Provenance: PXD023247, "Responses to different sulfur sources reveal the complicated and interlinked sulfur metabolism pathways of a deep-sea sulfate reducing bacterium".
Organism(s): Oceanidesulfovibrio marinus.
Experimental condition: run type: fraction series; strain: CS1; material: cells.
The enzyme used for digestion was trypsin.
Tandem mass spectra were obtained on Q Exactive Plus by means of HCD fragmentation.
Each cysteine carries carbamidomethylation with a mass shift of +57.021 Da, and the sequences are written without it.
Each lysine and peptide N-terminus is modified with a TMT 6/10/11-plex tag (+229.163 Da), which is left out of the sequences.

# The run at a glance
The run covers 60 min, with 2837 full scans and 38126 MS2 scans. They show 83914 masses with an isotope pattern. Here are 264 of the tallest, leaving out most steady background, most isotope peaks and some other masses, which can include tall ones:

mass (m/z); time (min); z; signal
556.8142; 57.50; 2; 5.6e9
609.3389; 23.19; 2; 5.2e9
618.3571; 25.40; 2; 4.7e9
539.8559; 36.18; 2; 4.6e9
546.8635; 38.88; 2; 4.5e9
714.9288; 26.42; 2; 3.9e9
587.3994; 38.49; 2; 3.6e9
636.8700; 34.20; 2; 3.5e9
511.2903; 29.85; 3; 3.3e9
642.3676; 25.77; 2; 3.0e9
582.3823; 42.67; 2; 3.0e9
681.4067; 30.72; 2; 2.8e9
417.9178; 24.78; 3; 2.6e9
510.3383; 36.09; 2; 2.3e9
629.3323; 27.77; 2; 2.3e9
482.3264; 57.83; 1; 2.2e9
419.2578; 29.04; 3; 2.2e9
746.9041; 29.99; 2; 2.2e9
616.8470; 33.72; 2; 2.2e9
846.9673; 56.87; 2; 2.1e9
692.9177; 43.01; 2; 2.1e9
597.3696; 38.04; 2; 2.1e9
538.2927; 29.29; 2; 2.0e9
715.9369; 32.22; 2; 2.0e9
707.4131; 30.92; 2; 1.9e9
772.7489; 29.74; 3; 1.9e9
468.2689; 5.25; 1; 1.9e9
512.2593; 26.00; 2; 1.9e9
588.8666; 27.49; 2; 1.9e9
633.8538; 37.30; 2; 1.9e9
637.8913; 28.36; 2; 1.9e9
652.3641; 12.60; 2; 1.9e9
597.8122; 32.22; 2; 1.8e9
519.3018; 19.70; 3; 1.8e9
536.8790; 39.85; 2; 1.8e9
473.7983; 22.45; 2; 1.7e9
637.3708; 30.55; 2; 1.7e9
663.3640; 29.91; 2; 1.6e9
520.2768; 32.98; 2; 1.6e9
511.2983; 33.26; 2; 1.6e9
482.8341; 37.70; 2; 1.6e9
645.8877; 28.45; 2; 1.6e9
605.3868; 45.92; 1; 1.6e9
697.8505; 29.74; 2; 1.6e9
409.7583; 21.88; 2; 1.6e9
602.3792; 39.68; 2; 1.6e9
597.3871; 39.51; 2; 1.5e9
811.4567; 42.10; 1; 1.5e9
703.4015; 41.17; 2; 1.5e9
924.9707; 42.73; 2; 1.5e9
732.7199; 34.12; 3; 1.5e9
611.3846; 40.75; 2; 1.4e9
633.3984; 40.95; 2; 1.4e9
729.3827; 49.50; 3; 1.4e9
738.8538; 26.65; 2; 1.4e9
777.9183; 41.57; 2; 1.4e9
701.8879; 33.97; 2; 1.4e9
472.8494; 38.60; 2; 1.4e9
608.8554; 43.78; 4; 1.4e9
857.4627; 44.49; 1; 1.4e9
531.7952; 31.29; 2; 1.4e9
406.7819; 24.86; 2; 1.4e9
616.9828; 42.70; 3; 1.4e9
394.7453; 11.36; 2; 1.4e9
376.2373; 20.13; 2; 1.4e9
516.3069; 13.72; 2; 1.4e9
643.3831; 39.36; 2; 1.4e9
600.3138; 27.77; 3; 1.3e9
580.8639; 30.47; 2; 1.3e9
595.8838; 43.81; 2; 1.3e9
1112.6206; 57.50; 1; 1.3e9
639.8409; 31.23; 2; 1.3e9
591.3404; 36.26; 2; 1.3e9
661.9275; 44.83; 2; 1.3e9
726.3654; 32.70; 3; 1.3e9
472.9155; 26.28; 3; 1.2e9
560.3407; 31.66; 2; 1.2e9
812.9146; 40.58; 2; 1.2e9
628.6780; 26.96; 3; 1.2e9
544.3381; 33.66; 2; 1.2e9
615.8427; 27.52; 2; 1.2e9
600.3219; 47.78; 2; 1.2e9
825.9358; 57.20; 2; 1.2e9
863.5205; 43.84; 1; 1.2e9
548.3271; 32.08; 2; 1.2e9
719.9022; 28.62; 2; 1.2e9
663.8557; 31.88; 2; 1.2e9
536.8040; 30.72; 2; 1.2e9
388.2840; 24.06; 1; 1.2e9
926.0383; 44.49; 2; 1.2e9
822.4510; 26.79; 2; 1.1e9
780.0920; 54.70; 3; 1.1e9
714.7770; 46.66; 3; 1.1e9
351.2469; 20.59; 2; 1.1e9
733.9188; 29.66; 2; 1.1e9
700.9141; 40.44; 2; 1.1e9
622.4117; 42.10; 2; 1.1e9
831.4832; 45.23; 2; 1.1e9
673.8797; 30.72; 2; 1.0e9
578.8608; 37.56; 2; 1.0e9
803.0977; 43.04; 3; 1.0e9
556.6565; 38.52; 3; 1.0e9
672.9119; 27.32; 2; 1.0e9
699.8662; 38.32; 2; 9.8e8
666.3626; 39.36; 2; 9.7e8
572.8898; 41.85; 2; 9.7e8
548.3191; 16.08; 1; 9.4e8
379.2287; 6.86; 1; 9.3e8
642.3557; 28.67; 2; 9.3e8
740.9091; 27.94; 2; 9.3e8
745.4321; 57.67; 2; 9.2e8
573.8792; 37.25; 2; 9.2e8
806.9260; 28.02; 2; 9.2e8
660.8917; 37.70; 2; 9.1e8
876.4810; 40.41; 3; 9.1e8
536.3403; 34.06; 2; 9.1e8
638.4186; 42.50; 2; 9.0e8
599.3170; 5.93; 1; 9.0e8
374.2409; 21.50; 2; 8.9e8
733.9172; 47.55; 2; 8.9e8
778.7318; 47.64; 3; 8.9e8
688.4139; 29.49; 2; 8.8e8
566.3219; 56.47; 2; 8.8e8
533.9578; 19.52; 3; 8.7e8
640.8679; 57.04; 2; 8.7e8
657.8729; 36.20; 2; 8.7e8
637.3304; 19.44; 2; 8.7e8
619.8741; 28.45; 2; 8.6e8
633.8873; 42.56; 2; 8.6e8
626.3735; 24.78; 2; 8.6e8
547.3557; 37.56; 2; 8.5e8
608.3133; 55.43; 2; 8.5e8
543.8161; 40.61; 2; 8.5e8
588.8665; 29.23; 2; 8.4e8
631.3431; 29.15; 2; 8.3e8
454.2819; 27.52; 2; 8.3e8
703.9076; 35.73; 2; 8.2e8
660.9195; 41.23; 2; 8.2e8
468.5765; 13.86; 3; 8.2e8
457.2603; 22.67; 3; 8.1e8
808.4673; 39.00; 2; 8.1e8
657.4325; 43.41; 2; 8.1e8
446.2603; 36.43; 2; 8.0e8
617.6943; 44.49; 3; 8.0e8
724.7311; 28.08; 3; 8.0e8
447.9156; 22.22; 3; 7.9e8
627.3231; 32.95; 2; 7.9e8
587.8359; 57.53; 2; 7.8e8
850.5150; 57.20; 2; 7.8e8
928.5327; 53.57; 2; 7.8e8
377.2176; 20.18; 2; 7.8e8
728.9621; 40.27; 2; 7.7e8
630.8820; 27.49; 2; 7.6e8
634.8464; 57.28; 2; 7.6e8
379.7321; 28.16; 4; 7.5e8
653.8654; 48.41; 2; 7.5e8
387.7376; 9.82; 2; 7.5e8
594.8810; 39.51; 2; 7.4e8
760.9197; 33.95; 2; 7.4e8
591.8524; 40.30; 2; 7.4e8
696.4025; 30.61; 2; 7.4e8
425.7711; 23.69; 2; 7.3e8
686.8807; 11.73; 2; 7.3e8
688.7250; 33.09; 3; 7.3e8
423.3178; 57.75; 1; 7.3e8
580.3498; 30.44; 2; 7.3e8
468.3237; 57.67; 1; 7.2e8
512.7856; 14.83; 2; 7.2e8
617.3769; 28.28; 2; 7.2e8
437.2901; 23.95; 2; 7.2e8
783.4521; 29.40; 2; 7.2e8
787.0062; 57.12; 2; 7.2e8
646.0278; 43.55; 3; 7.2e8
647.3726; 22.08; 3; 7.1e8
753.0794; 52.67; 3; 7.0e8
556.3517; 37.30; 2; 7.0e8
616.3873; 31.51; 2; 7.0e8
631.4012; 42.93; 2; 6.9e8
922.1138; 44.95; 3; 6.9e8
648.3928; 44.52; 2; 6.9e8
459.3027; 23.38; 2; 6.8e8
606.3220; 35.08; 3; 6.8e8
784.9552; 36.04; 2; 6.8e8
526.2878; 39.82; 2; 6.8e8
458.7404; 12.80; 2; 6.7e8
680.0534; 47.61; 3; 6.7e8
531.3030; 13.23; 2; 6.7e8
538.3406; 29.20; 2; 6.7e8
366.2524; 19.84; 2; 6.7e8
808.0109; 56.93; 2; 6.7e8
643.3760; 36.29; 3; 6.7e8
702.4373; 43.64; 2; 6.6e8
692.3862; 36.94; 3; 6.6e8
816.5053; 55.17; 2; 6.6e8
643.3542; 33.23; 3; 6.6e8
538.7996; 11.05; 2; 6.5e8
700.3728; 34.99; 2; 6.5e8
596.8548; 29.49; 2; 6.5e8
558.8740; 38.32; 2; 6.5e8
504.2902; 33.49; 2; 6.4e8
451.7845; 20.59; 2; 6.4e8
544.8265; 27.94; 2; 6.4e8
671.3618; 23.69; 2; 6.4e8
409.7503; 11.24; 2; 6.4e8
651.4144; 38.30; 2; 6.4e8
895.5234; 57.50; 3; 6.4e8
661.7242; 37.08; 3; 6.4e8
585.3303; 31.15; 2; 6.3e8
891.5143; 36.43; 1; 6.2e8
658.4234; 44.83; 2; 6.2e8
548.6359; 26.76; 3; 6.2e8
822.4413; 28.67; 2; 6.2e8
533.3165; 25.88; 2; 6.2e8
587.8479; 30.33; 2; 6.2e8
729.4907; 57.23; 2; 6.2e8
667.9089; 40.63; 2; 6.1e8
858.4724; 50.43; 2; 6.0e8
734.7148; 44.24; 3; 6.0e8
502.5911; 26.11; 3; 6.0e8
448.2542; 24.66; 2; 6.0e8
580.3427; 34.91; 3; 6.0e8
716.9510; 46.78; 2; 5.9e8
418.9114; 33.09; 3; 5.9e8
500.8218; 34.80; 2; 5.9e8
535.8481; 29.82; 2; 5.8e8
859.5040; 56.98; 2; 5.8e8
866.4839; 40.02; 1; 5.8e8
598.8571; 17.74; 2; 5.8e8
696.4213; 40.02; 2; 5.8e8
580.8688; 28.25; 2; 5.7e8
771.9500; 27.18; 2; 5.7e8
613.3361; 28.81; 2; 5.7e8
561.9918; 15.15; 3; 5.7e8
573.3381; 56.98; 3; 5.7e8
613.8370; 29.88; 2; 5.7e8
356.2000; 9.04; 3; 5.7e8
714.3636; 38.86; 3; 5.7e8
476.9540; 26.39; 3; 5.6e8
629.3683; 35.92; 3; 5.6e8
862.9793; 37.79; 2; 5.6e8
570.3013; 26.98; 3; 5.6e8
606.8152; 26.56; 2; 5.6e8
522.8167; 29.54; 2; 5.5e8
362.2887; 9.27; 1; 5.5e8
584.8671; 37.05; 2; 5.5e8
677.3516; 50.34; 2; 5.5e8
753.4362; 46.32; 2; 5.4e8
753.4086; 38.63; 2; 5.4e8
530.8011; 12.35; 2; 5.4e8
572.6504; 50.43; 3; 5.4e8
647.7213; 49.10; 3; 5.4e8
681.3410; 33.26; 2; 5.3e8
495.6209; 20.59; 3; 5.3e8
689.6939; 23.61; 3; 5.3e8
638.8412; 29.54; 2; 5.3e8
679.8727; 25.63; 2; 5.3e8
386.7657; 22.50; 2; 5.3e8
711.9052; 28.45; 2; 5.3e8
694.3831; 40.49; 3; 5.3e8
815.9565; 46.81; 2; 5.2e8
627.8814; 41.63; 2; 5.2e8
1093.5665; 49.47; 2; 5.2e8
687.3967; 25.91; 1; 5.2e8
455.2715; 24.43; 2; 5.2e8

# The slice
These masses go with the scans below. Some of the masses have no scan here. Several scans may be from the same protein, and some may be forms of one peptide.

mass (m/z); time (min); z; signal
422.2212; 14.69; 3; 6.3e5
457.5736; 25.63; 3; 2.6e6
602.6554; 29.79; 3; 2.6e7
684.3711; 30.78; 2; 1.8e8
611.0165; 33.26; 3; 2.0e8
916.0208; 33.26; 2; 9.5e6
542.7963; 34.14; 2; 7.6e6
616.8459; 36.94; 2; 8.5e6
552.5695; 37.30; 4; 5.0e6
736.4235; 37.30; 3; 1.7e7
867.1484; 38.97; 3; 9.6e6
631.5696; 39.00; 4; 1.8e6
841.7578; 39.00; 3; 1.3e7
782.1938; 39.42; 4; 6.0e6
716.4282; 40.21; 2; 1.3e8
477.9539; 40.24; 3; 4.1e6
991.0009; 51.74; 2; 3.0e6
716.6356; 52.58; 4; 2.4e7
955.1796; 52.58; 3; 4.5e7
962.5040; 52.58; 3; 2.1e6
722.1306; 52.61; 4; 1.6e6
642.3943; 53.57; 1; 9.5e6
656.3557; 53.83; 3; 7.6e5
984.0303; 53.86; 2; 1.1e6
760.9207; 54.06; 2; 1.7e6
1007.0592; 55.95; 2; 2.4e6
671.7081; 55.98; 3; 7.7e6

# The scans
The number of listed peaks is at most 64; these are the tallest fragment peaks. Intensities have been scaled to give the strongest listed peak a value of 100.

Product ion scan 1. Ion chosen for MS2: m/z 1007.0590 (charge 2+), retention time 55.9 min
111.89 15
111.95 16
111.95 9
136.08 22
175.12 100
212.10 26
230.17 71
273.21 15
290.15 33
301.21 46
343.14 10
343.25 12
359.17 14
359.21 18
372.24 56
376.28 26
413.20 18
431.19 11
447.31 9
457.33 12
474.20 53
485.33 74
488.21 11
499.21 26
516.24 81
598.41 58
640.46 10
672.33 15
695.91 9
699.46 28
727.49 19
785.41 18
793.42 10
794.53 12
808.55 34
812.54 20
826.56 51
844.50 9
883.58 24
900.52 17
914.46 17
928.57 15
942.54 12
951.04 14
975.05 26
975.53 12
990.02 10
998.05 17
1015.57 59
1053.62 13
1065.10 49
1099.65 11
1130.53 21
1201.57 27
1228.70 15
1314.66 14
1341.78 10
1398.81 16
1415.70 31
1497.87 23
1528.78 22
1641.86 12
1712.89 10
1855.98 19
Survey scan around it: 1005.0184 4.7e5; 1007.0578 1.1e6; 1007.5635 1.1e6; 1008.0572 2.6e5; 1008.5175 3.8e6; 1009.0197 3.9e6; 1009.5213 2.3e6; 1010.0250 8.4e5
Match: AALLTLASEELGVPEDR (prob. 0.99)
Ion assignments: 175.12 = y1 | 230.17 = tag ion | 273.21 = a1 | 290.15 = y2 | 301.21 = b1 | 372.24 = b2 | 457.33 = a3 | 485.33 = b3 | 499.21 = y4-NH3 | 516.24 = y4 | 598.41 = b4 | 672.33 = y6 | 699.46 = b5 | 785.41 = y7 | 794.53 = b6-H2O | 812.54 = b6 | 883.58 = b7 | 914.46 = y8 | 998.05 = parent-H2O 2+ | 1099.65 = b9 | 1130.53 = y10 | 1201.57 = y11 | 1228.70 = b10 | 1314.66 = y12 | 1341.78 = b11 | 1398.81 = b12 | 1415.70 = y13 | 1497.87 = b13 | 1528.78 = y14 | 1641.86 = y15 | 1712.89 = y16

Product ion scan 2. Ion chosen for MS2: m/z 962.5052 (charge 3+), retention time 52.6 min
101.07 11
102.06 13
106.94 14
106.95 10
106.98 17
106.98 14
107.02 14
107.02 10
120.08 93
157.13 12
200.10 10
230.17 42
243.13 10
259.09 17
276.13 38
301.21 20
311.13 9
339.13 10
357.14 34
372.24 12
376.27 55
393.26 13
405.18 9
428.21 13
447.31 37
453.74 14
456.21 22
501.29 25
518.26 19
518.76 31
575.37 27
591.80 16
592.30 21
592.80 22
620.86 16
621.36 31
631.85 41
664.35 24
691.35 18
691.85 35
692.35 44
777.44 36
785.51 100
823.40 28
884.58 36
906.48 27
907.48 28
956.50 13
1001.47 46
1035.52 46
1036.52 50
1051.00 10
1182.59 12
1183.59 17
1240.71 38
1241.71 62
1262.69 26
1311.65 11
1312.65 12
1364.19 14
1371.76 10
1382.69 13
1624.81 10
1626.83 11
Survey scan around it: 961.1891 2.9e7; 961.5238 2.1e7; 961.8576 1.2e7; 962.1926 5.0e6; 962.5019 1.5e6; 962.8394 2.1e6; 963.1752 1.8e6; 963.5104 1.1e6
Match: AAEYIEEFQAIEPGSDVPLQAK and a sodium ion in place of a proton (+21.982 Da), position not fixed by the fragments (prob. 0.90)
Ion assignments: 101.07 = imm. Q | 102.06 = imm. E | 120.08 = imm. F | 230.17 = tag ion | 301.21 = b1 | 357.14 = PGSD internal | 372.24 = b2 | 376.27 = y1 | 393.26 = y5 2+ | 405.18 = EFQ internal | 447.31 = y2 | 456.21 = PGSDV internal | 501.29 = b3 | 575.37 = y3 | 620.86 = y10 2+ | 664.35 = b4 | 777.44 = b5 | 785.51 = y5 | 884.58 = y6 | 906.48 = b6 | 907.48 = b6 M+1 | 956.50 = parent-H2O 3+ | 1035.52 = b7 | 1036.52 = b7 M+1 | 1182.59 = b8 | 1183.59 = b8 M+1 | 1240.71 = y10

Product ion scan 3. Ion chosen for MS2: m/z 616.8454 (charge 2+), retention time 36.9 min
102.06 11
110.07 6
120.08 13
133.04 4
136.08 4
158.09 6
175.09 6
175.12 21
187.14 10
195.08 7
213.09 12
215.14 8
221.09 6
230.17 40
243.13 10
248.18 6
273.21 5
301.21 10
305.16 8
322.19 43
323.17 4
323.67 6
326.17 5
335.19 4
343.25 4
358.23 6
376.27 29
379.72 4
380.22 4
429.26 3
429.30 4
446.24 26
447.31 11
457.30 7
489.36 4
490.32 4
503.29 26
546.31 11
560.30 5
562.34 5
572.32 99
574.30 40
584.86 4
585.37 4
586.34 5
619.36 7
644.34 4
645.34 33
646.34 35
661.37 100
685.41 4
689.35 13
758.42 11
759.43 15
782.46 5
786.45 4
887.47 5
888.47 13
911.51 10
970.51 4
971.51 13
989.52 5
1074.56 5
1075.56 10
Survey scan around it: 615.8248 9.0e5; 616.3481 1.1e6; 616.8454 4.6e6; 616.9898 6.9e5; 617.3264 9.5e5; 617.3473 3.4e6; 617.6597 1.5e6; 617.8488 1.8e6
Match: AGVDPLEFR (prob. 0.99)
Ion assignments: 102.06 = imm. E | 120.08 = imm. F | 158.09 = y1-NH3 | 175.12 = y1 | 213.09 = DP internal | 215.14 = LE-CO internal | 230.17 = tag ion | 243.13 = LE internal | 273.21 = a1 | 301.21 = b1 | 305.16 = y2-NH3 | 322.19 = y2 | 326.17 = DPL internal | 358.23 = b2 | 429.30 = a3 | 457.30 = b3 | 546.31 = y4-H2O | 572.32 = b4 | 644.34 = y5-NH3 | 661.37 = y5 | 782.46 = b6 | 911.51 = b7

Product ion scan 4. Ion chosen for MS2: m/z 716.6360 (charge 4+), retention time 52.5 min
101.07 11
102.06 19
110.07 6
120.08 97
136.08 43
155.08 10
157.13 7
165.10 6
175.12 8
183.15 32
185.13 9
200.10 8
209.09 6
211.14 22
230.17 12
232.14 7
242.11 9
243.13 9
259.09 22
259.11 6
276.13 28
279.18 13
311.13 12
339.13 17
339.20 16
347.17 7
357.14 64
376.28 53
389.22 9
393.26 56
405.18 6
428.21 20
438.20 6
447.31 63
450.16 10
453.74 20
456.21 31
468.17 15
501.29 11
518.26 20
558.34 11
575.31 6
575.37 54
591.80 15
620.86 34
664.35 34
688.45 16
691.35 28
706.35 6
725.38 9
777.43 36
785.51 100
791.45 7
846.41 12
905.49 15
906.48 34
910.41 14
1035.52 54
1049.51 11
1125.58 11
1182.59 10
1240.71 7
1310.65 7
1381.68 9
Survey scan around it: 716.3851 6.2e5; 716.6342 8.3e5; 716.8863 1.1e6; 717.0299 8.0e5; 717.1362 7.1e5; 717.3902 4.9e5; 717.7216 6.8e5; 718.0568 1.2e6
Against scan 2, this peptide measures about 21.98 Da lighter. Shared peaks include scan 2's b8, y1, y2, y3, y5, y5 2+, y10 and y10 2+.
Match: AAEYIEEFQAIEPGSDVPLQAK (prob. 0.99)
Ion assignments: 101.07 = imm. Q | 102.06 = imm. E | 120.08 = imm. F | 136.08 = imm. Y | 155.08 = PG internal | 157.13 = AI-CO internal | 183.15 = PL-CO internal | 185.13 = AI internal | 200.10 = QA internal | 211.14 = PL internal | 230.17 = tag ion | 242.11 = PGS internal | 243.13 = IE internal | 259.09 = EE internal | 276.13 = FQ internal | 339.20 = PLQ internal | 347.17 = FQA internal | 357.14 = PGSD internal | 376.28 = y1 | 393.26 = y5 2+ | 405.18 = EFQ internal | 447.31 = y2 | 456.21 = PGSDV internal | 501.29 = b3 | 558.34 = y3-NH3 | 575.37 = y3 | 620.86 = y10 2+ | 664.35 = b4 | 688.45 = y4 | 777.43 = b5 | 785.51 = y5 | 906.48 = b6 | 1035.52 = b7 | 1182.59 = b8 | 1240.71 = y10 | 1310.65 = b9 | 1381.68 = b10

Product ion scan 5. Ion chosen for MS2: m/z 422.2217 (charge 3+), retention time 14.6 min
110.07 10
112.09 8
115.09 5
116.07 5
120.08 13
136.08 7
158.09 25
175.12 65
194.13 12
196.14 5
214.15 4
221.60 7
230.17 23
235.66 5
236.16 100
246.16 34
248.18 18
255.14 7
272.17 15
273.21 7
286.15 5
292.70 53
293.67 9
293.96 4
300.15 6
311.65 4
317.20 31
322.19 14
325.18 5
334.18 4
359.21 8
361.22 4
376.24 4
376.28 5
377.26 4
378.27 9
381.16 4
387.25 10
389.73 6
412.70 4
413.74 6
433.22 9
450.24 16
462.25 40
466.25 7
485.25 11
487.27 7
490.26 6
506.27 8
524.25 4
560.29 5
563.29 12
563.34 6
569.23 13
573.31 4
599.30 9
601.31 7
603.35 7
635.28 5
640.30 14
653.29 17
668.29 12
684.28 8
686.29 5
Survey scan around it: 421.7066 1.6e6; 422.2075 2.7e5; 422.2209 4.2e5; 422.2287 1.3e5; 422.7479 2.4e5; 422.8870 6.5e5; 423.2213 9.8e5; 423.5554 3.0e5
Match: EQNTGSFPR (prob. 0.99)
Ion assignments: 112.09 = imm. R-NH3 | 120.08 = imm. F | 158.09 = y1-NH3 | 175.12 = y1 | 230.17 = tag ion | 255.14 = y2-NH3 | 272.17 = y2 | 359.21 = b1 | 487.27 = b2 | 506.27 = y4 | 563.29 = y5 | 573.31 = a3 | 601.31 = b3

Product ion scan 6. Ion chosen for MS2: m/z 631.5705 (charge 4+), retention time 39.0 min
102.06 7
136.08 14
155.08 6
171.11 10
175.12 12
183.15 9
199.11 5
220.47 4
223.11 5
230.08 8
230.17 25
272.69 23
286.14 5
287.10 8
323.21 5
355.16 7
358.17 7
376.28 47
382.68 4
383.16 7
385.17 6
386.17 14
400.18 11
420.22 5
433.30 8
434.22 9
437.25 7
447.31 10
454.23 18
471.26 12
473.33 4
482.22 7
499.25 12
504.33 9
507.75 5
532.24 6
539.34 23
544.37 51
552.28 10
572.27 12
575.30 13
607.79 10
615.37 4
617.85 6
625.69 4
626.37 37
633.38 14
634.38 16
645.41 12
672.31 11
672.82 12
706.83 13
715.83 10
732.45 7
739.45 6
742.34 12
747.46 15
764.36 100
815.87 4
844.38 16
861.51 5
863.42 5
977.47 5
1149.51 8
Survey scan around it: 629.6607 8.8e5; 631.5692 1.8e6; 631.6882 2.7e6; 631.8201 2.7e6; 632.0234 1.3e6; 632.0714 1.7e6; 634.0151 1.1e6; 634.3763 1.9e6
Match: QEGWHFEAESAEGPLSYK (prob. 0.99)
Ion assignments: 102.06 = imm. E | 136.08 = imm. Y | 230.17 = tag ion | 355.16 = AEGP internal | 376.28 = y1 | 434.22 = b5 2+ | 507.75 = b6 2+ | 539.34 = y2 | 572.27 = b7 2+ | 607.79 = b8 2+ | 626.37 = y3 | 672.31 = b9 2+ | 672.82 = b9 2+ M+1 | 706.83 = b10-H2O 2+ | 715.83 = b10 2+ | 739.45 = y4 | 742.34 = b11-H2O 2+ | 815.87 = b12 2+ | 844.38 = b13 2+
Probably mixed in: SFGLLNGGDSATPAK [z=3] - 447.31 = y2 | 544.37 = y3 | 634.38 = b4 | 645.41 = y4 | 747.46 = b5 | 861.51 = b6

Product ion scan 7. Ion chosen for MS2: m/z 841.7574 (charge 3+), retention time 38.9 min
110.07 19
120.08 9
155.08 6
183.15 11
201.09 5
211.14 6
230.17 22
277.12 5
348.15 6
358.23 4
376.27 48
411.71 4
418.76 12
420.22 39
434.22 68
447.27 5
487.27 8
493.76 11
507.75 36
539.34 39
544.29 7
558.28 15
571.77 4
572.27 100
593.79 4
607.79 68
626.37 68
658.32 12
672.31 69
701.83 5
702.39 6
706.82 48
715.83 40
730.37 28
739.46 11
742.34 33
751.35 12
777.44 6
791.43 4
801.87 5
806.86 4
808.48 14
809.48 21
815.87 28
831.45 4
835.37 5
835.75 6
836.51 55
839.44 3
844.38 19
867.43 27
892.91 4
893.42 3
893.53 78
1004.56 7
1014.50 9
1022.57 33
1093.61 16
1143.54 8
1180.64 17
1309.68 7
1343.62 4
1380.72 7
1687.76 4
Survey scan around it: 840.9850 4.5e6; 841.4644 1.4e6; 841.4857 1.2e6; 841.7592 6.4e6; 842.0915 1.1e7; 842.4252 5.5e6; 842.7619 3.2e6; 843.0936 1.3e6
The same neutral mass as scan 6, in a different charge state and at about the same time. The peaks in common include that scan's b9 2+, b10 2+, b12 2+, b13 2+, y1, y2, y3 and y4.
Match: QEGWHFEAESAEGPLSYK (prob. 0.99)
Ion assignments: 110.07 = imm. H | 120.08 = imm. F | 155.08 = GP internal | 183.15 = PL-CO internal | 201.09 = EA internal | 211.14 = PL internal | 230.17 = tag ion | 277.12 = FE internal | 348.15 = FEA internal | 358.23 = b1 | 376.27 = y1 | 418.76 = y5 2+ | 434.22 = b5 2+ | 447.27 = y6 2+ | 487.27 = b2 | 507.75 = b6 2+ | 539.34 = y2 | 544.29 = b3 | 572.27 = b7 2+ | 607.79 = b8 2+ | 626.37 = y3 | 672.31 = b9 2+ | 706.82 = b10-H2O 2+ | 715.83 = b10 2+ | 730.37 = b4 | 739.46 = y4 | 742.34 = b11-H2O 2+ | 751.35 = b11 2+ | 806.86 = b12-H2O 2+ | 815.87 = b12 2+ | 835.37 = b13-H2O 2+ | 835.75 = parent-H2O 3+ | 836.51 = y5 | 839.44 = a5 | 844.38 = b13 2+ | 867.43 = b5 | 892.91 = b14 2+ | 893.53 = y6 | 1004.56 = y7-H2O | 1014.50 = b6 | 1022.57 = y7 | 1093.61 = y8 | 1143.54 = b7 | 1180.64 = y9 | 1309.68 = y10 | 1343.62 = b9 | 1380.72 = y11 | 1687.76 = b13

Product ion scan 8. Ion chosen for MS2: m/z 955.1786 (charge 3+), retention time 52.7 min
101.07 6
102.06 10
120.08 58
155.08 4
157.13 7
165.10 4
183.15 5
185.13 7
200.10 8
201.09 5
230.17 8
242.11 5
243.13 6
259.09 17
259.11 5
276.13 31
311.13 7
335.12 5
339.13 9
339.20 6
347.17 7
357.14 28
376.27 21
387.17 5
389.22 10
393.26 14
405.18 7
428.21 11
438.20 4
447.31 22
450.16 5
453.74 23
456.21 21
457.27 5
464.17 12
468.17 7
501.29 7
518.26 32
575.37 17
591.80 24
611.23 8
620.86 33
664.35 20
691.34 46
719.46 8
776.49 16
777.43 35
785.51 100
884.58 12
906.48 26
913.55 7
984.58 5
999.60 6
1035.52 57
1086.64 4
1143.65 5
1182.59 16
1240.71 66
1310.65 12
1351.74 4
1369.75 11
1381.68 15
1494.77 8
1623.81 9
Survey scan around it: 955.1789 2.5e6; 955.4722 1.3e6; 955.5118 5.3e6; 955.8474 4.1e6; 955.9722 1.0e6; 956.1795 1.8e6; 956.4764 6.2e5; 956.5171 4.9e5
Same neutral mass as scan 4, at another charge and at about the same time. Recurring here: scan 4's b10, y1, y2, y3, y5, y5 2+, y10 and y10 2+.
Match: AAEYIEEFQAIEPGSDVPLQAK (prob. 0.99)
Ion assignments: 101.07 = imm. Q | 102.06 = imm. E | 120.08 = imm. F | 155.08 = PG internal | 157.13 = AI-CO internal | 185.13 = AI internal | 200.10 = QA internal | 201.09 = AE internal | 230.17 = tag ion | 242.11 = PGS internal | 243.13 = IE internal | 259.09 = EE internal | 276.13 = FQ internal | 339.20 = PLQ internal | 347.17 = FQA internal | 357.14 = PGSD internal | 376.27 = y1 | 387.17 = EFQ-H2O internal | 393.26 = y5 2+ | 405.18 = EFQ internal | 447.31 = y2 | 456.21 = PGSDV internal | 501.29 = b3 | 575.37 = y3 | 620.86 = y10 2+ | 664.35 = b4 | 777.43 = b5 | 785.51 = y5 | 884.58 = y6 | 906.48 = b6 | 999.60 = y7 | 1035.52 = b7 | 1086.64 = y8 | 1143.65 = y9 | 1182.59 = b8 | 1240.71 = y10 | 1310.65 = b9 | 1351.74 = y11-H2O | 1369.75 = y11 | 1381.68 = b10 | 1494.77 = b11 | 1623.81 = b12

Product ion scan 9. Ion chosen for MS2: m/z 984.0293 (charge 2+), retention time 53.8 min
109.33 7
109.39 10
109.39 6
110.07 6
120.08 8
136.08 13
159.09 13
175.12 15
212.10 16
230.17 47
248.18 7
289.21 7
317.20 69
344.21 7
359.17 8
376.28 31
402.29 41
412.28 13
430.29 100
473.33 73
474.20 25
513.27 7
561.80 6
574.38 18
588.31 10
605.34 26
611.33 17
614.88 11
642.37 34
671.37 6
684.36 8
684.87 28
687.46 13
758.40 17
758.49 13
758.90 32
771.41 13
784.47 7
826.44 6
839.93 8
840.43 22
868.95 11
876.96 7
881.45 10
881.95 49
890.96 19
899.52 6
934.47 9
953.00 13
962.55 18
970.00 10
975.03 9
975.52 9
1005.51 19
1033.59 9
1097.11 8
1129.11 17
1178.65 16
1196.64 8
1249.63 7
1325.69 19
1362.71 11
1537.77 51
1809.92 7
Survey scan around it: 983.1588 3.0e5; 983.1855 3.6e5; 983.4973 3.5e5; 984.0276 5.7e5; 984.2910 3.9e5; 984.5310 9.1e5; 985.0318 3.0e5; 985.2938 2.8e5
Match: SIPDEYAPFIPLYGR (prob. 0.99)
Ion assignments: 120.08 = imm. F | 136.08 = imm. Y | 175.12 = y1 | 230.17 = tag ion | 289.21 = a1 | 317.20 = b1 | 402.29 = a2 | 412.28 = b2-H2O | 430.29 = b2 | 588.31 = y5-NH3 | 605.34 = y5 | 642.37 = b4 | 771.41 = b5 | 934.47 = b6 | 962.55 = y8 | 975.03 = parent-H2O 2+ | 975.52 = parent-NH3 2+ | 1005.51 = b7 | 1033.59 = y9 | 1196.64 = y10 | 1249.63 = b9 | 1325.69 = y11 | 1362.71 = b10 | 1537.77 = y13

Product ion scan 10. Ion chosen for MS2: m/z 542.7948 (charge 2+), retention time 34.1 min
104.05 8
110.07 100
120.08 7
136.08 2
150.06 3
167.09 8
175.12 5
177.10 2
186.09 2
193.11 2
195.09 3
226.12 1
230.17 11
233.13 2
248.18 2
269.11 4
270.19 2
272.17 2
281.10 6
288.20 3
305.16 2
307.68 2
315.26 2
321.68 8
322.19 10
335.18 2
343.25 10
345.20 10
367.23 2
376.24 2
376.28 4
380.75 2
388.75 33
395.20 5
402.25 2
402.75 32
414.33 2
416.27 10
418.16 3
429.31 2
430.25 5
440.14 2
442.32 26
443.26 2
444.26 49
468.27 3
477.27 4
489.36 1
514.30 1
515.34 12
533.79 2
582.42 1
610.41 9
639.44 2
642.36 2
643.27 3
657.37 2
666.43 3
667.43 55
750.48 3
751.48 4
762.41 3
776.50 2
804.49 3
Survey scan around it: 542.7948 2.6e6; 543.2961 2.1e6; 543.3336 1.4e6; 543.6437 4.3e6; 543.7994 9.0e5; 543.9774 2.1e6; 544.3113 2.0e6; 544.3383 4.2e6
Match: LVPAGHMM (prob. 0.95)
Ion assignments: 104.05 = imm. M | 110.07 = imm. H | 150.06 = y1 | 167.09 = GH-CO internal | 195.09 = GH internal | 226.12 = PAG internal | 230.17 = tag ion | 269.11 = HM internal | 281.10 = y2 | 315.26 = a1 | 343.25 = b1 | 402.75 = b6 2+ | 414.33 = a2 | 418.16 = y3 | 442.32 = b2 | 468.27 = b7 2+ | 533.79 = parent-H2O 2+ | 582.42 = a4 | 610.41 = b4 | 639.44 = a5 | 643.27 = y6 | 667.43 = b5 | 776.50 = a6 | 804.49 = b6

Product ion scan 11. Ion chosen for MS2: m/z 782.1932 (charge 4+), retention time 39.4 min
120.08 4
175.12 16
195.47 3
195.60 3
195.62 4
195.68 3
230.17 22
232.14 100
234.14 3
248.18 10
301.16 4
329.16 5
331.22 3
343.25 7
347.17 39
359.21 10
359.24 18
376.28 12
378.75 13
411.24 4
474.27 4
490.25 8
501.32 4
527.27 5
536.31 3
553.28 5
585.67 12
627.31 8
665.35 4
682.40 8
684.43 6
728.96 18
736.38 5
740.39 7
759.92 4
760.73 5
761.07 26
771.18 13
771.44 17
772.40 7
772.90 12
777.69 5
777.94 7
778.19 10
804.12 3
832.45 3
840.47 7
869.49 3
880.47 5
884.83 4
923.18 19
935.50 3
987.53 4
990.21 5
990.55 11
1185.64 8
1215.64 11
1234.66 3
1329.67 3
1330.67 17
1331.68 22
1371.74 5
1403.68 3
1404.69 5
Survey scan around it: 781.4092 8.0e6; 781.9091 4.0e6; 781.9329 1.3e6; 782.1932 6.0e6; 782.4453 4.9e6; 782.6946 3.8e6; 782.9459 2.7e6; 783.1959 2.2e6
Match: LTVGRPTTGTGITNRPVVTATSIEDLAR (prob. 0.85)
Ion assignments: 175.12 = y1 | 230.17 = tag ion | 343.25 = b1 | 359.24 = y3 | 378.75 = b5 2+ | 474.27 = y4 | 585.67 = b15 3+ | 777.69 = parent-H2O 4+ | 777.94 = parent-NH3 4+ | 778.19 = parent-NH3 4+ M+1 | 804.12 = b22 3+ | 869.49 = b15-NH3 2+ | 884.83 = b24 3+ | 923.18 = b25 3+ | 1185.64 = y23 2+ | 1371.74 = y13

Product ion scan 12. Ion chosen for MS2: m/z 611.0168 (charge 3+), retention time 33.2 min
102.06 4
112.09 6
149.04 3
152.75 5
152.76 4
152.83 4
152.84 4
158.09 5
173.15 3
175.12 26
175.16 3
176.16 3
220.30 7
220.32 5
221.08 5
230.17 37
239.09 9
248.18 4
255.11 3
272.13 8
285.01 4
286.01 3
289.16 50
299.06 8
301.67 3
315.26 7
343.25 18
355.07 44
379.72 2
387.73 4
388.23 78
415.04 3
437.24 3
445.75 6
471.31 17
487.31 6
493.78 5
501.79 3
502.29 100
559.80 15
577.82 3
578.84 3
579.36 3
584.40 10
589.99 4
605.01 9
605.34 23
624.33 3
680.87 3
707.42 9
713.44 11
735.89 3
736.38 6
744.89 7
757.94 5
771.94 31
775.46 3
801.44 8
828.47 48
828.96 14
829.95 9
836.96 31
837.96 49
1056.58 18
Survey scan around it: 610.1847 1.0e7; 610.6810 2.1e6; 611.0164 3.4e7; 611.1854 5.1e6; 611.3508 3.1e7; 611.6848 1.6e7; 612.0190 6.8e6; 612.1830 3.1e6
Match: LQLEDLDKENR (prob. 0.99)
Ion assignments: 102.06 = imm. E | 112.09 = imm. R-NH3 | 158.09 = y1-NH3 | 175.12 = y1 | 230.17 = tag ion | 272.13 = y2-NH3 | 289.16 = y2 | 315.26 = a1 | 343.25 = b1 | 379.72 = y4-NH3 2+ | 388.23 = y4 2+ | 437.24 = y5-NH3 2+ | 445.75 = y5 2+ | 471.31 = b2 | 487.31 = KE internal | 493.78 = y6-NH3 2+ | 502.29 = y6 2+ | 559.80 = y7 2+ | 584.40 = b3 | 605.01 = parent-H2O 3+ | 605.34 = parent-NH3 3+ | 624.33 = y8 2+ | 680.87 = y9 2+ | 707.42 = b8 2+ | 713.44 = b4 | 735.89 = y10-H2O 2+ | 736.38 = y10-NH3 2+ | 744.89 = y10 2+ | 771.94 = b9 2+ | 775.46 = y4 | 828.47 = b5 | 828.96 = b10 2+ | 1056.58 = b7

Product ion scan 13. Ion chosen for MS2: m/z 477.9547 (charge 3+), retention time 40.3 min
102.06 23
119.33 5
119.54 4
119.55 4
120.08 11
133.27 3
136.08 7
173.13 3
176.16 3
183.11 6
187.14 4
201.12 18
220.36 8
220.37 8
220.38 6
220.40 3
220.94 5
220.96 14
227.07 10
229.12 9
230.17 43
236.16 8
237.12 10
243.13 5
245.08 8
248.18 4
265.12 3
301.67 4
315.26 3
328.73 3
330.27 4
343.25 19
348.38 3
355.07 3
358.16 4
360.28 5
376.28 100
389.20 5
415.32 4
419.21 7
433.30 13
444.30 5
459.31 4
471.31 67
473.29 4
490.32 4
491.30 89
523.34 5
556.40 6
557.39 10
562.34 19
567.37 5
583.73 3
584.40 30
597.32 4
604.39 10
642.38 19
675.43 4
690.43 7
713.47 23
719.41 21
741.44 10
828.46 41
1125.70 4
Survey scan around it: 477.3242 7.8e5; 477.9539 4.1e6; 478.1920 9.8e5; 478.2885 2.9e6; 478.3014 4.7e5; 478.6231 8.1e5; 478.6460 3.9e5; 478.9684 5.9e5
Relative to scan 12, this peptide measures about 399.19 Da lighter. Recurring here: that scan's b1, b2, b3 and b5. Shifted by that mass: scan 12's y4 to 376.28 (y1 here).
Match: LQLEDLDK (prob. 0.98)
Ion assignments: 102.06 = imm. E | 201.12 = DL-CO internal | 227.07 = ED-H2O internal | 229.12 = DL internal | 230.17 = tag ion | 243.13 = LE internal | 245.08 = ED internal | 315.26 = a1 | 343.25 = b1 | 358.16 = LED internal | 376.28 = y1 | 471.31 = b2 | 473.29 = y2-H2O | 491.30 = y2 | 556.40 = a3 | 567.37 = b3-NH3 | 584.40 = b3 | 604.39 = y3 | 719.41 = y4 | 828.46 = b5

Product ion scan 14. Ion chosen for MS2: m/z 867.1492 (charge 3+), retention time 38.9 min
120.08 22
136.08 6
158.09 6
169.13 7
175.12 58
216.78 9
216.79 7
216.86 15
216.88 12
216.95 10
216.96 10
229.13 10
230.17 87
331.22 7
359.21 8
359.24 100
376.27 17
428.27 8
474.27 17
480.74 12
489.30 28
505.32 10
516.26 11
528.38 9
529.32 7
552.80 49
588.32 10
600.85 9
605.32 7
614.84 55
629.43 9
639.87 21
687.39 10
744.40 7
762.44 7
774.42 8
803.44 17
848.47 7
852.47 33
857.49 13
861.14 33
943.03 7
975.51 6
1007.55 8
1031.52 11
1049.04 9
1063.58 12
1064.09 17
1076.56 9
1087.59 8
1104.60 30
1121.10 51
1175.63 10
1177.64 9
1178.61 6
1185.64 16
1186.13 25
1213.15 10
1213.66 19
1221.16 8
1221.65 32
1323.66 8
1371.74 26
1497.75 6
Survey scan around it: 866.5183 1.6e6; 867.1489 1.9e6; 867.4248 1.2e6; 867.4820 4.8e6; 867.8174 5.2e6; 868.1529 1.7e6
Against scan 11, the neutral mass is about 526.32 Da lighter. Recurring here: that scan's y1, y3, y4 and y13.
Match: PTTGTGITNRPVVTATSIEDLAR (prob. 0.99)
Ion assignments: 158.09 = y1-NH3 | 175.12 = y1 | 229.13 = y2-NH3 | 230.17 = tag ion | 359.24 = y3 | 428.27 = b2 | 474.27 = y4 | 529.32 = b3 | 588.32 = y11 2+ | 614.84 = b10 2+ | 687.39 = b5 | 744.40 = b6 | 762.44 = b13 2+ | 848.47 = b15 2+ | 857.49 = b7 | 861.14 = parent-H2O 3+ | 975.51 = y9 | 1007.55 = y19 2+ | 1063.58 = b19 2+ | 1064.09 = b19 2+ M+1 | 1076.56 = y10 | 1121.10 = b20 2+ | 1175.63 = y11 | 1177.64 = b21 2+ | 1213.15 = b22 2+ | 1213.66 = b22 2+ M+1 | 1371.74 = y13

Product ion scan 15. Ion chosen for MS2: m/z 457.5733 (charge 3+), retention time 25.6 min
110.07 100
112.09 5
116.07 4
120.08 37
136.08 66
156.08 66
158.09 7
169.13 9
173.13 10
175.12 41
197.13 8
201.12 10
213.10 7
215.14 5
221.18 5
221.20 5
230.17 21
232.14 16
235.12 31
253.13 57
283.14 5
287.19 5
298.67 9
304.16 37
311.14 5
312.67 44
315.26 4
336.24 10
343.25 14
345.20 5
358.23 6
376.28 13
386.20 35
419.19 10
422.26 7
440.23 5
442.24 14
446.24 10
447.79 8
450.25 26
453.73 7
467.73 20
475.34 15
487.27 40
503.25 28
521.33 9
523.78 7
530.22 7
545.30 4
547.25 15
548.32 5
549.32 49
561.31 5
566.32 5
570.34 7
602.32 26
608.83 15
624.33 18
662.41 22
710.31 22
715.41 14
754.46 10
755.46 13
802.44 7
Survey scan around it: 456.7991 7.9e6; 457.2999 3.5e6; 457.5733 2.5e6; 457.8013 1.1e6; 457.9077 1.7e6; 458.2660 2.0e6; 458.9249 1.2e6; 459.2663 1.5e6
Match: GAEHFYAIPH (prob. 0.99)
Ion assignments: 110.07 = imm. H | 120.08 = imm. F | 136.08 = imm. Y | 156.08 = y1 | 230.17 = tag ion | 235.12 = y2-H2O | 253.13 = y2 | 283.14 = FY-CO internal | 287.19 = b1 | 311.14 = FY internal | 312.67 = b4 2+ | 358.23 = b2 | 386.20 = b5 2+ | 467.73 = b6 2+ | 487.27 = b3 | 503.25 = b7 2+ | 624.33 = b4

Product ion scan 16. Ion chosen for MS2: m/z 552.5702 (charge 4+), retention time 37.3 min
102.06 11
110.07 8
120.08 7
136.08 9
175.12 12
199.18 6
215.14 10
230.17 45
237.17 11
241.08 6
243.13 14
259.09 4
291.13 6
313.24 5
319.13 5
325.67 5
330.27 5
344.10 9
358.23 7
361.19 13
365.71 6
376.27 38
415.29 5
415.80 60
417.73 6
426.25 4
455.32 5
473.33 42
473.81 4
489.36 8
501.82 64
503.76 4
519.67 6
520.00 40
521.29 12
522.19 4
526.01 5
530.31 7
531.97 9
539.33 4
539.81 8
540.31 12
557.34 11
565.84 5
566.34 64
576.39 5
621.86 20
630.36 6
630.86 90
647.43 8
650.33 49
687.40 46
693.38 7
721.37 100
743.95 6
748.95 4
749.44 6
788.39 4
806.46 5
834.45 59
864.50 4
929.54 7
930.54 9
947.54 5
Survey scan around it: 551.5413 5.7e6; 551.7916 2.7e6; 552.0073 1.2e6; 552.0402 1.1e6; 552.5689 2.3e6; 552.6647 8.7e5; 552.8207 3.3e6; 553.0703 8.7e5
Match: GAYEALLEEGDKPK (prob. 0.99)
Ion assignments: 102.06 = imm. E | 136.08 = imm. Y | 215.14 = LE-CO internal | 230.17 = tag ion | 237.17 = y2 2+ | 241.08 = EE-H2O internal | 243.13 = LE internal | 259.09 = EE internal | 358.23 = b2 | 376.27 = y1 | 415.80 = y3 2+ | 455.32 = y2-H2O | 473.33 = y2 | 501.82 = y5 2+ | 521.29 = b3 | 530.31 = GDK internal | 557.34 = y6-H2O 2+ | 566.34 = y6 2+ | 621.86 = y7-H2O 2+ | 630.86 = y7 2+ | 650.33 = b4 | 687.40 = y8 2+ | 693.38 = a5 | 721.37 = b5 | 743.95 = y9 2+ | 806.46 = a6 | 834.45 = b6 | 947.54 = b7

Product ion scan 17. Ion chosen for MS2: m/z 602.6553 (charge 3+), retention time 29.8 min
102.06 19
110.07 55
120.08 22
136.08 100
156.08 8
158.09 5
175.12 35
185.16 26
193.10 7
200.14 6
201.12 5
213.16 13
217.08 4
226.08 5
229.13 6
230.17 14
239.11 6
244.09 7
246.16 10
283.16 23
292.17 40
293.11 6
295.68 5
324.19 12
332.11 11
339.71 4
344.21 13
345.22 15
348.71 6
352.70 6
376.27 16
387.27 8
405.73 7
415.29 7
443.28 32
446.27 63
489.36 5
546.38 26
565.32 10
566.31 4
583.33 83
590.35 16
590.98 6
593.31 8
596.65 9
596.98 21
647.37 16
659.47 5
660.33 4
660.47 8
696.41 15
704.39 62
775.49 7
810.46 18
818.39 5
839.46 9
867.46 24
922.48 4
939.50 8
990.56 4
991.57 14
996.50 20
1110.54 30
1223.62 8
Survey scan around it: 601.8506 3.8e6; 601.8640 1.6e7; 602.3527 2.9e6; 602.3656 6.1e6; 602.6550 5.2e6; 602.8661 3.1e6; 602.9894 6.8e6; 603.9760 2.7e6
Match: NVFGGYENIHTVAR (prob. 0.99)
Ion assignments: 102.06 = imm. E | 110.07 = imm. H | 120.08 = imm. F | 136.08 = imm. Y | 158.09 = y1-NH3 | 175.12 = y1 | 201.12 = TV internal | 226.08 = EN-H2O internal | 229.13 = y2-NH3 | 230.17 = tag ion | 239.11 = HT internal | 244.09 = EN internal | 246.16 = y2 | 283.16 = y5-H2O 2+ | 292.17 = y5 2+ | 293.11 = YE internal | 339.71 = y6-H2O 2+ | 344.21 = b1 | 345.22 = y3 | 348.71 = y6 2+ | 405.73 = y7 2+ | 415.29 = a2 | 443.28 = b2 | 446.27 = y4 | 565.32 = y5-H2O | 566.31 = y5-NH3 | 583.33 = y5 | 590.35 = b3 | 596.65 = parent-H2O 3+ | 596.98 = parent-NH3 3+ | 647.37 = b4 | 696.41 = y6 | 704.39 = b5 | 810.46 = y7 | 839.46 = a6 | 867.46 = b6 | 922.48 = y8-NH3 | 939.50 = y8 | 996.50 = b7 | 1110.54 = b8 | 1223.62 = b9

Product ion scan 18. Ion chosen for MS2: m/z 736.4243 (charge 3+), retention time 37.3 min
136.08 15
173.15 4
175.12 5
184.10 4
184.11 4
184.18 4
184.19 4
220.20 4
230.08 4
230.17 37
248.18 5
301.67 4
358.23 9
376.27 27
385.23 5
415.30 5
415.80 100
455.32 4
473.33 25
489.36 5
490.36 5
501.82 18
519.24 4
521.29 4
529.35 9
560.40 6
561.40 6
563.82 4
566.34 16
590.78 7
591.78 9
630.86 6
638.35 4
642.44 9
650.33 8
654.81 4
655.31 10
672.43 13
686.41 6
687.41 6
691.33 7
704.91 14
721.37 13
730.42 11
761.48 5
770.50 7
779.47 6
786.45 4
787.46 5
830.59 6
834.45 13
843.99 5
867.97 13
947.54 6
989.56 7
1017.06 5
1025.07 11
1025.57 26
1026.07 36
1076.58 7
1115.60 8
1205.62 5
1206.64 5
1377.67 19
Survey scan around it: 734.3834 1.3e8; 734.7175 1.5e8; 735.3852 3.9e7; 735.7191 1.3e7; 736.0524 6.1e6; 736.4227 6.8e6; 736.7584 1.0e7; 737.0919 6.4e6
The same neutral mass as scan 16, at another charge and at about the same time. Recurring here: that scan's b7, y1, y2, y3 2+, y5 2+, y6 2+, y7 2+ and y8 2+.
Match: GAYEALLEEGDKPK (prob. 0.99)
Ion assignments: 136.08 = imm. Y | 230.17 = tag ion | 358.23 = b2 | 376.27 = y1 | 415.80 = y3 2+ | 455.32 = y2-H2O | 473.33 = y2 | 501.82 = y5 2+ | 521.29 = b3 | 566.34 = y6 2+ | 630.86 = y7 2+ | 650.33 = b4 | 687.41 = y8 2+ | 721.37 = b5 | 730.42 = parent-H2O 3+ | 779.47 = y10 2+ | 830.59 = y3 | 834.45 = b6 | 843.99 = y11 2+ | 867.97 = b12 2+ | 947.54 = b7 | 1076.58 = b8 | 1205.62 = b9 | 1206.64 = b9 M+1 | 1377.67 = b11

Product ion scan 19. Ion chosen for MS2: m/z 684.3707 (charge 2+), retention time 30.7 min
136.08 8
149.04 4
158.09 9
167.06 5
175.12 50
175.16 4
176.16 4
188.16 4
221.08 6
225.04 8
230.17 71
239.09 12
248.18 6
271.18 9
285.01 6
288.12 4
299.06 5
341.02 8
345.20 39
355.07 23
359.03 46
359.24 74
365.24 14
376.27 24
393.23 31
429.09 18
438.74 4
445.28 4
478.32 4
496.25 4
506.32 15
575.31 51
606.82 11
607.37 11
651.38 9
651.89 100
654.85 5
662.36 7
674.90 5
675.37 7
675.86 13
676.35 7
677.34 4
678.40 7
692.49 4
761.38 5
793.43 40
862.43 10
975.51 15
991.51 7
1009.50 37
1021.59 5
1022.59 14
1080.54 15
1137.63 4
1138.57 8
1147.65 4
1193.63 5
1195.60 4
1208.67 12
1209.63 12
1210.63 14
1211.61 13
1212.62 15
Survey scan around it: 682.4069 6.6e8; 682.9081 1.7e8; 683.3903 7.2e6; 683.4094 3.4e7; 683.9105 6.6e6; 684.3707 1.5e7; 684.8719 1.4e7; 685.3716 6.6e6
Match: YLTADTDALR (prob. 0.99)
Ion assignments: 136.08 = imm. Y | 158.09 = y1-NH3 | 175.12 = y1 | 230.17 = tag ion | 271.18 = y2-NH3 | 288.12 = TAD internal | 359.24 = y3 | 365.24 = a1 | 393.23 = b1 | 478.32 = a2 | 506.32 = b2 | 575.31 = y5 | 607.37 = b3 | 675.37 = parent-H2O 2+ | 675.86 = parent-NH3 2+ | 678.40 = b4 | 761.38 = y7 | 793.43 = b5 | 862.43 = y8 | 975.51 = y9 | 1009.50 = b7 | 1080.54 = b8 | 1193.63 = b9

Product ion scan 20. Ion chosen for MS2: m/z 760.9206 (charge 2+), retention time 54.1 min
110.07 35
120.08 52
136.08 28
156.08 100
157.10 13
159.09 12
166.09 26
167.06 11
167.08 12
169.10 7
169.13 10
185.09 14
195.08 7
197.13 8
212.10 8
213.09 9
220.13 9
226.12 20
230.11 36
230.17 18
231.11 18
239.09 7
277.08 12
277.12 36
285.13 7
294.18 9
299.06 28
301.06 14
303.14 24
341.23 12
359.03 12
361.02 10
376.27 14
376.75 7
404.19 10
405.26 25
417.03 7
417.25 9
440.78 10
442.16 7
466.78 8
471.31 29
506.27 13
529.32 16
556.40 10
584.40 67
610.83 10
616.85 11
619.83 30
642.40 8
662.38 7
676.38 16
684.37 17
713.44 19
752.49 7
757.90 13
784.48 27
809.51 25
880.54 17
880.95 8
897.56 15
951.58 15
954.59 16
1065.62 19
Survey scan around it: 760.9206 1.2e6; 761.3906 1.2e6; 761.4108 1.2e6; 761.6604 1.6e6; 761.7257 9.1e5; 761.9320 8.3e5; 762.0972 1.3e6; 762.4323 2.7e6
Match: ALDLAALGYTFH (prob. 0.99)
Ion assignments: 110.07 = imm. H | 120.08 = imm. F | 136.08 = imm. Y | 156.08 = y1 | 230.17 = tag ion | 285.13 = y2-H2O | 303.14 = y2 | 404.19 = y3 | 529.32 = b3 | 642.40 = b4 | 713.44 = b5 | 784.48 = b6 | 897.56 = b7 | 954.59 = b8

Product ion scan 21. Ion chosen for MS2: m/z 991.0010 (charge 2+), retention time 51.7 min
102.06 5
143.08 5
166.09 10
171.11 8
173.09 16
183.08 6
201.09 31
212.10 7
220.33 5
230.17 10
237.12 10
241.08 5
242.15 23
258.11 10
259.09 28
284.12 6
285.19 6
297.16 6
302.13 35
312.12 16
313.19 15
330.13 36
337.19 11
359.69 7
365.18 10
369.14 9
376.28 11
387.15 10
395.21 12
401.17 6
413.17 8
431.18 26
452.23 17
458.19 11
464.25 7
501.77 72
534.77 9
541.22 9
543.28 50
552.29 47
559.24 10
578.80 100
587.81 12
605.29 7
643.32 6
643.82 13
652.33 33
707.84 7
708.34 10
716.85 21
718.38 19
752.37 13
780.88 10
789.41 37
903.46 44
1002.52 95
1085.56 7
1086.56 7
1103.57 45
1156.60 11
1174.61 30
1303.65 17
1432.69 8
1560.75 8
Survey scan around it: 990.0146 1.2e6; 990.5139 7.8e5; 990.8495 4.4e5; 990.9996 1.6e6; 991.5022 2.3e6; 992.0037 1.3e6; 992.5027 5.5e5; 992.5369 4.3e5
Match: TNCLANVTAEEAGLAAF (prob. 0.99)
Ion assignments: 102.06 = imm. E | 166.09 = y1 | 230.17 = tag ion | 237.12 = y2 | 242.15 = AGL internal | 258.11 = EAG internal | 284.12 = TAE-H2O internal | 302.13 = TAE internal | 312.12 = AEE-H2O internal | 313.19 = AGLA internal | 330.13 = AEE internal | 387.15 = EEAG internal | 401.17 = AEEA internal | 431.18 = TAEE internal | 605.29 = b3 | 718.38 = b4 | 789.41 = b5 | 903.46 = b6 | 1002.52 = b7 | 1085.56 = b8-H2O | 1086.56 = b8-H2O M+1 | 1103.57 = b8 | 1156.60 = b9-H2O | 1174.61 = b9 | 1303.65 = b10 | 1432.69 = b11 | 1560.75 = b13

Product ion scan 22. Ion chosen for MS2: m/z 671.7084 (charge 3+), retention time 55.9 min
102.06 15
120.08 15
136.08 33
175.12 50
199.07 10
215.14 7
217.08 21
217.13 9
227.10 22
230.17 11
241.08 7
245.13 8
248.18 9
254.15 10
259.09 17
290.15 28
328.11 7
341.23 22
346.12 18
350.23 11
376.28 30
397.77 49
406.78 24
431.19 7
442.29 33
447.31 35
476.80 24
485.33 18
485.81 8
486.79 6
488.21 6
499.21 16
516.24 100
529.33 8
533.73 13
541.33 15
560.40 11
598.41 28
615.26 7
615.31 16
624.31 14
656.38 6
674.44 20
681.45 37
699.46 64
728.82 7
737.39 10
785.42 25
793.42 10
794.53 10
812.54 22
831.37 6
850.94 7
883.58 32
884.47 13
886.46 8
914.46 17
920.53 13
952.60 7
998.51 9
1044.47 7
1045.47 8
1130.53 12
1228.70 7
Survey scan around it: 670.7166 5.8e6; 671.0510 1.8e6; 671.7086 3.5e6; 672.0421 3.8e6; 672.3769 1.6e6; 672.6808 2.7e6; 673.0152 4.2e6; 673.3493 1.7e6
The same neutral mass as scan 1, at another charge and at about the same time. Recurring here: scan 1's b7, b10, y1, y2, y4, y7, y8 and y10.
Match: AALLTLASEELGVPEDR (prob. 0.99)
Ion assignments: 102.06 = imm. E | 175.12 = y1 | 199.07 = SE-H2O internal | 215.14 = LT internal | 217.08 = SE internal | 227.10 = PE internal | 230.17 = tag ion | 241.08 = EE-H2O internal | 254.15 = GVP internal | 259.09 = EE internal | 290.15 = y2 | 328.11 = SEE-H2O internal | 346.12 = SEE internal | 485.33 = b3 | 499.21 = y4-NH3 | 516.24 = y4 | 598.41 = b4 | 615.31 = y5 | 681.45 = b5-H2O | 699.46 = b5 | 785.42 = y7 | 794.53 = b6-H2O | 812.54 = b6 | 883.58 = b7 | 914.46 = y8 | 952.60 = b8-H2O | 1130.53 = y10 | 1228.70 = b10

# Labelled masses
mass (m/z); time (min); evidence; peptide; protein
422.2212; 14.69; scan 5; EQNTGSFPR; Peptidase M16 (A0ABX6NEW2)
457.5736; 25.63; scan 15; GAEHFYAIPH; Xanthine dehydrogenase family protein molybdopterin-binding subunit (A0ABX6NAW0)
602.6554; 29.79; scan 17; NVFGGYENIHTVAR; Glycine betaine ABC transporter substrate-binding protein (A0ABX6NLA8)
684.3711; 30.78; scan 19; YLTADTDALR; Peptidase M16 (A0ABX6NEW2)
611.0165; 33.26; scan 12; LQLEDLDKENR; Peptidase M16 (A0ABX6NEW2)
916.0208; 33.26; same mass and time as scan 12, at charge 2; LQLEDLDKENR; Peptidase M16 (A0ABX6NEW2)
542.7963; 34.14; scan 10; LVPAGHMM; Peptidase M16 (A0ABX6NEW2)
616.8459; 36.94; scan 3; AGVDPLEFR; Xanthine dehydrogenase family protein molybdopterin-binding subunit (A0ABX6NAW0)
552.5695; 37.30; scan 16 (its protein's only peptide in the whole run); GAYEALLEEGDKPK; Asp/Glu/hydantoin racemase (A0A6P1ZKF1) (rests on one peptide)
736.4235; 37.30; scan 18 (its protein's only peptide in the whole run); GAYEALLEEGDKPK; Asp/Glu/hydantoin racemase (A0A6P1ZKF1) (rests on one peptide)
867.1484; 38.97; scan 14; PTTGTGITNRPVVTATSIEDLAR; Glycine betaine ABC transporter substrate-binding protein (A0ABX6NLA8)
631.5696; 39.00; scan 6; QEGWHFEAESAEGPLSYK; Peptidase M16 (A0ABX6NEW2)
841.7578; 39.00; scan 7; QEGWHFEAESAEGPLSYK; Peptidase M16 (A0ABX6NEW2)
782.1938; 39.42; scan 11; LTVGRPTTGTGITNRPVVTATSIEDLAR; Glycine betaine ABC transporter substrate-binding protein (A0ABX6NLA8)
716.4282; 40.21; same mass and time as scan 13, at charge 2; LQLEDLDK; Peptidase M16 (A0ABX6NEW2)
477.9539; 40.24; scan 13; LQLEDLDK; Peptidase M16 (A0ABX6NEW2)
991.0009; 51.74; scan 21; TNCLANVTAEEAGLAAF; Peptidase M16 (A0ABX6NEW2)
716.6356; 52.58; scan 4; AAEYIEEFQAIEPGSDVPLQAK; Peptidase M16 (A0ABX6NEW2)
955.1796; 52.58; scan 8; AAEYIEEFQAIEPGSDVPLQAK; Peptidase M16 (A0ABX6NEW2)
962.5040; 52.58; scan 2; AAEYIEEFQAIEPGSDVPLQAK + a sodium ion in place of a proton (+21.982 Da) (site open); Peptidase M16 (A0ABX6NEW2)
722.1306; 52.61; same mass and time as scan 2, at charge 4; AAEYIEEFQAIEPGSDVPLQAK + a sodium ion in place of a proton (+21.982 Da) (site open); Peptidase M16 (A0ABX6NEW2)
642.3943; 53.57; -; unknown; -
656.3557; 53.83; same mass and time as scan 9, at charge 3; SIPDEYAPFIPLYGR; Peptidase M16 (A0ABX6NEW2)
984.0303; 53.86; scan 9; SIPDEYAPFIPLYGR; Peptidase M16 (A0ABX6NEW2)
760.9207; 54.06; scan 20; ALDLAALGYTFH; Peptidase M16 (A0ABX6NEW2)
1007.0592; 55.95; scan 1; AALLTLASEELGVPEDR; Xanthine dehydrogenase family protein molybdopterin-binding subunit (A0ABX6NAW0)
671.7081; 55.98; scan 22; AALLTLASEELGVPEDR; Xanthine dehydrogenase family protein molybdopterin-binding subunit (A0ABX6NAW0)

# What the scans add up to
- Scans 1, 3, 15 and 22: 3 peptides of Xanthine dehydrogenase family protein molybdopterin-binding subunit (E8L03_01730, A0ABX6NAW0). These scans cover residues 196-212, 527-536 and 582-590 of its 773 residues.
- Scans 2, 4, 5, 6, 7, 8, 9, 10, 12, 13, 19, 20 and 21: 10 peptides of Peptidase M16 (E8L03_09480, A0ABX6NEW2). These scans cover residues 139-156, 237-258, 395-403, 523-533, 568-582, 675-682, 739-755, 809-820 and 921-930 of its 985 residues.
- Scans 11, 14 and 17: 3 peptides of Glycine betaine ABC transporter substrate-binding protein (E8L03_18635, A0ABX6NLA8). These scans cover residues 129-156 and 238-251 of its 310 residues.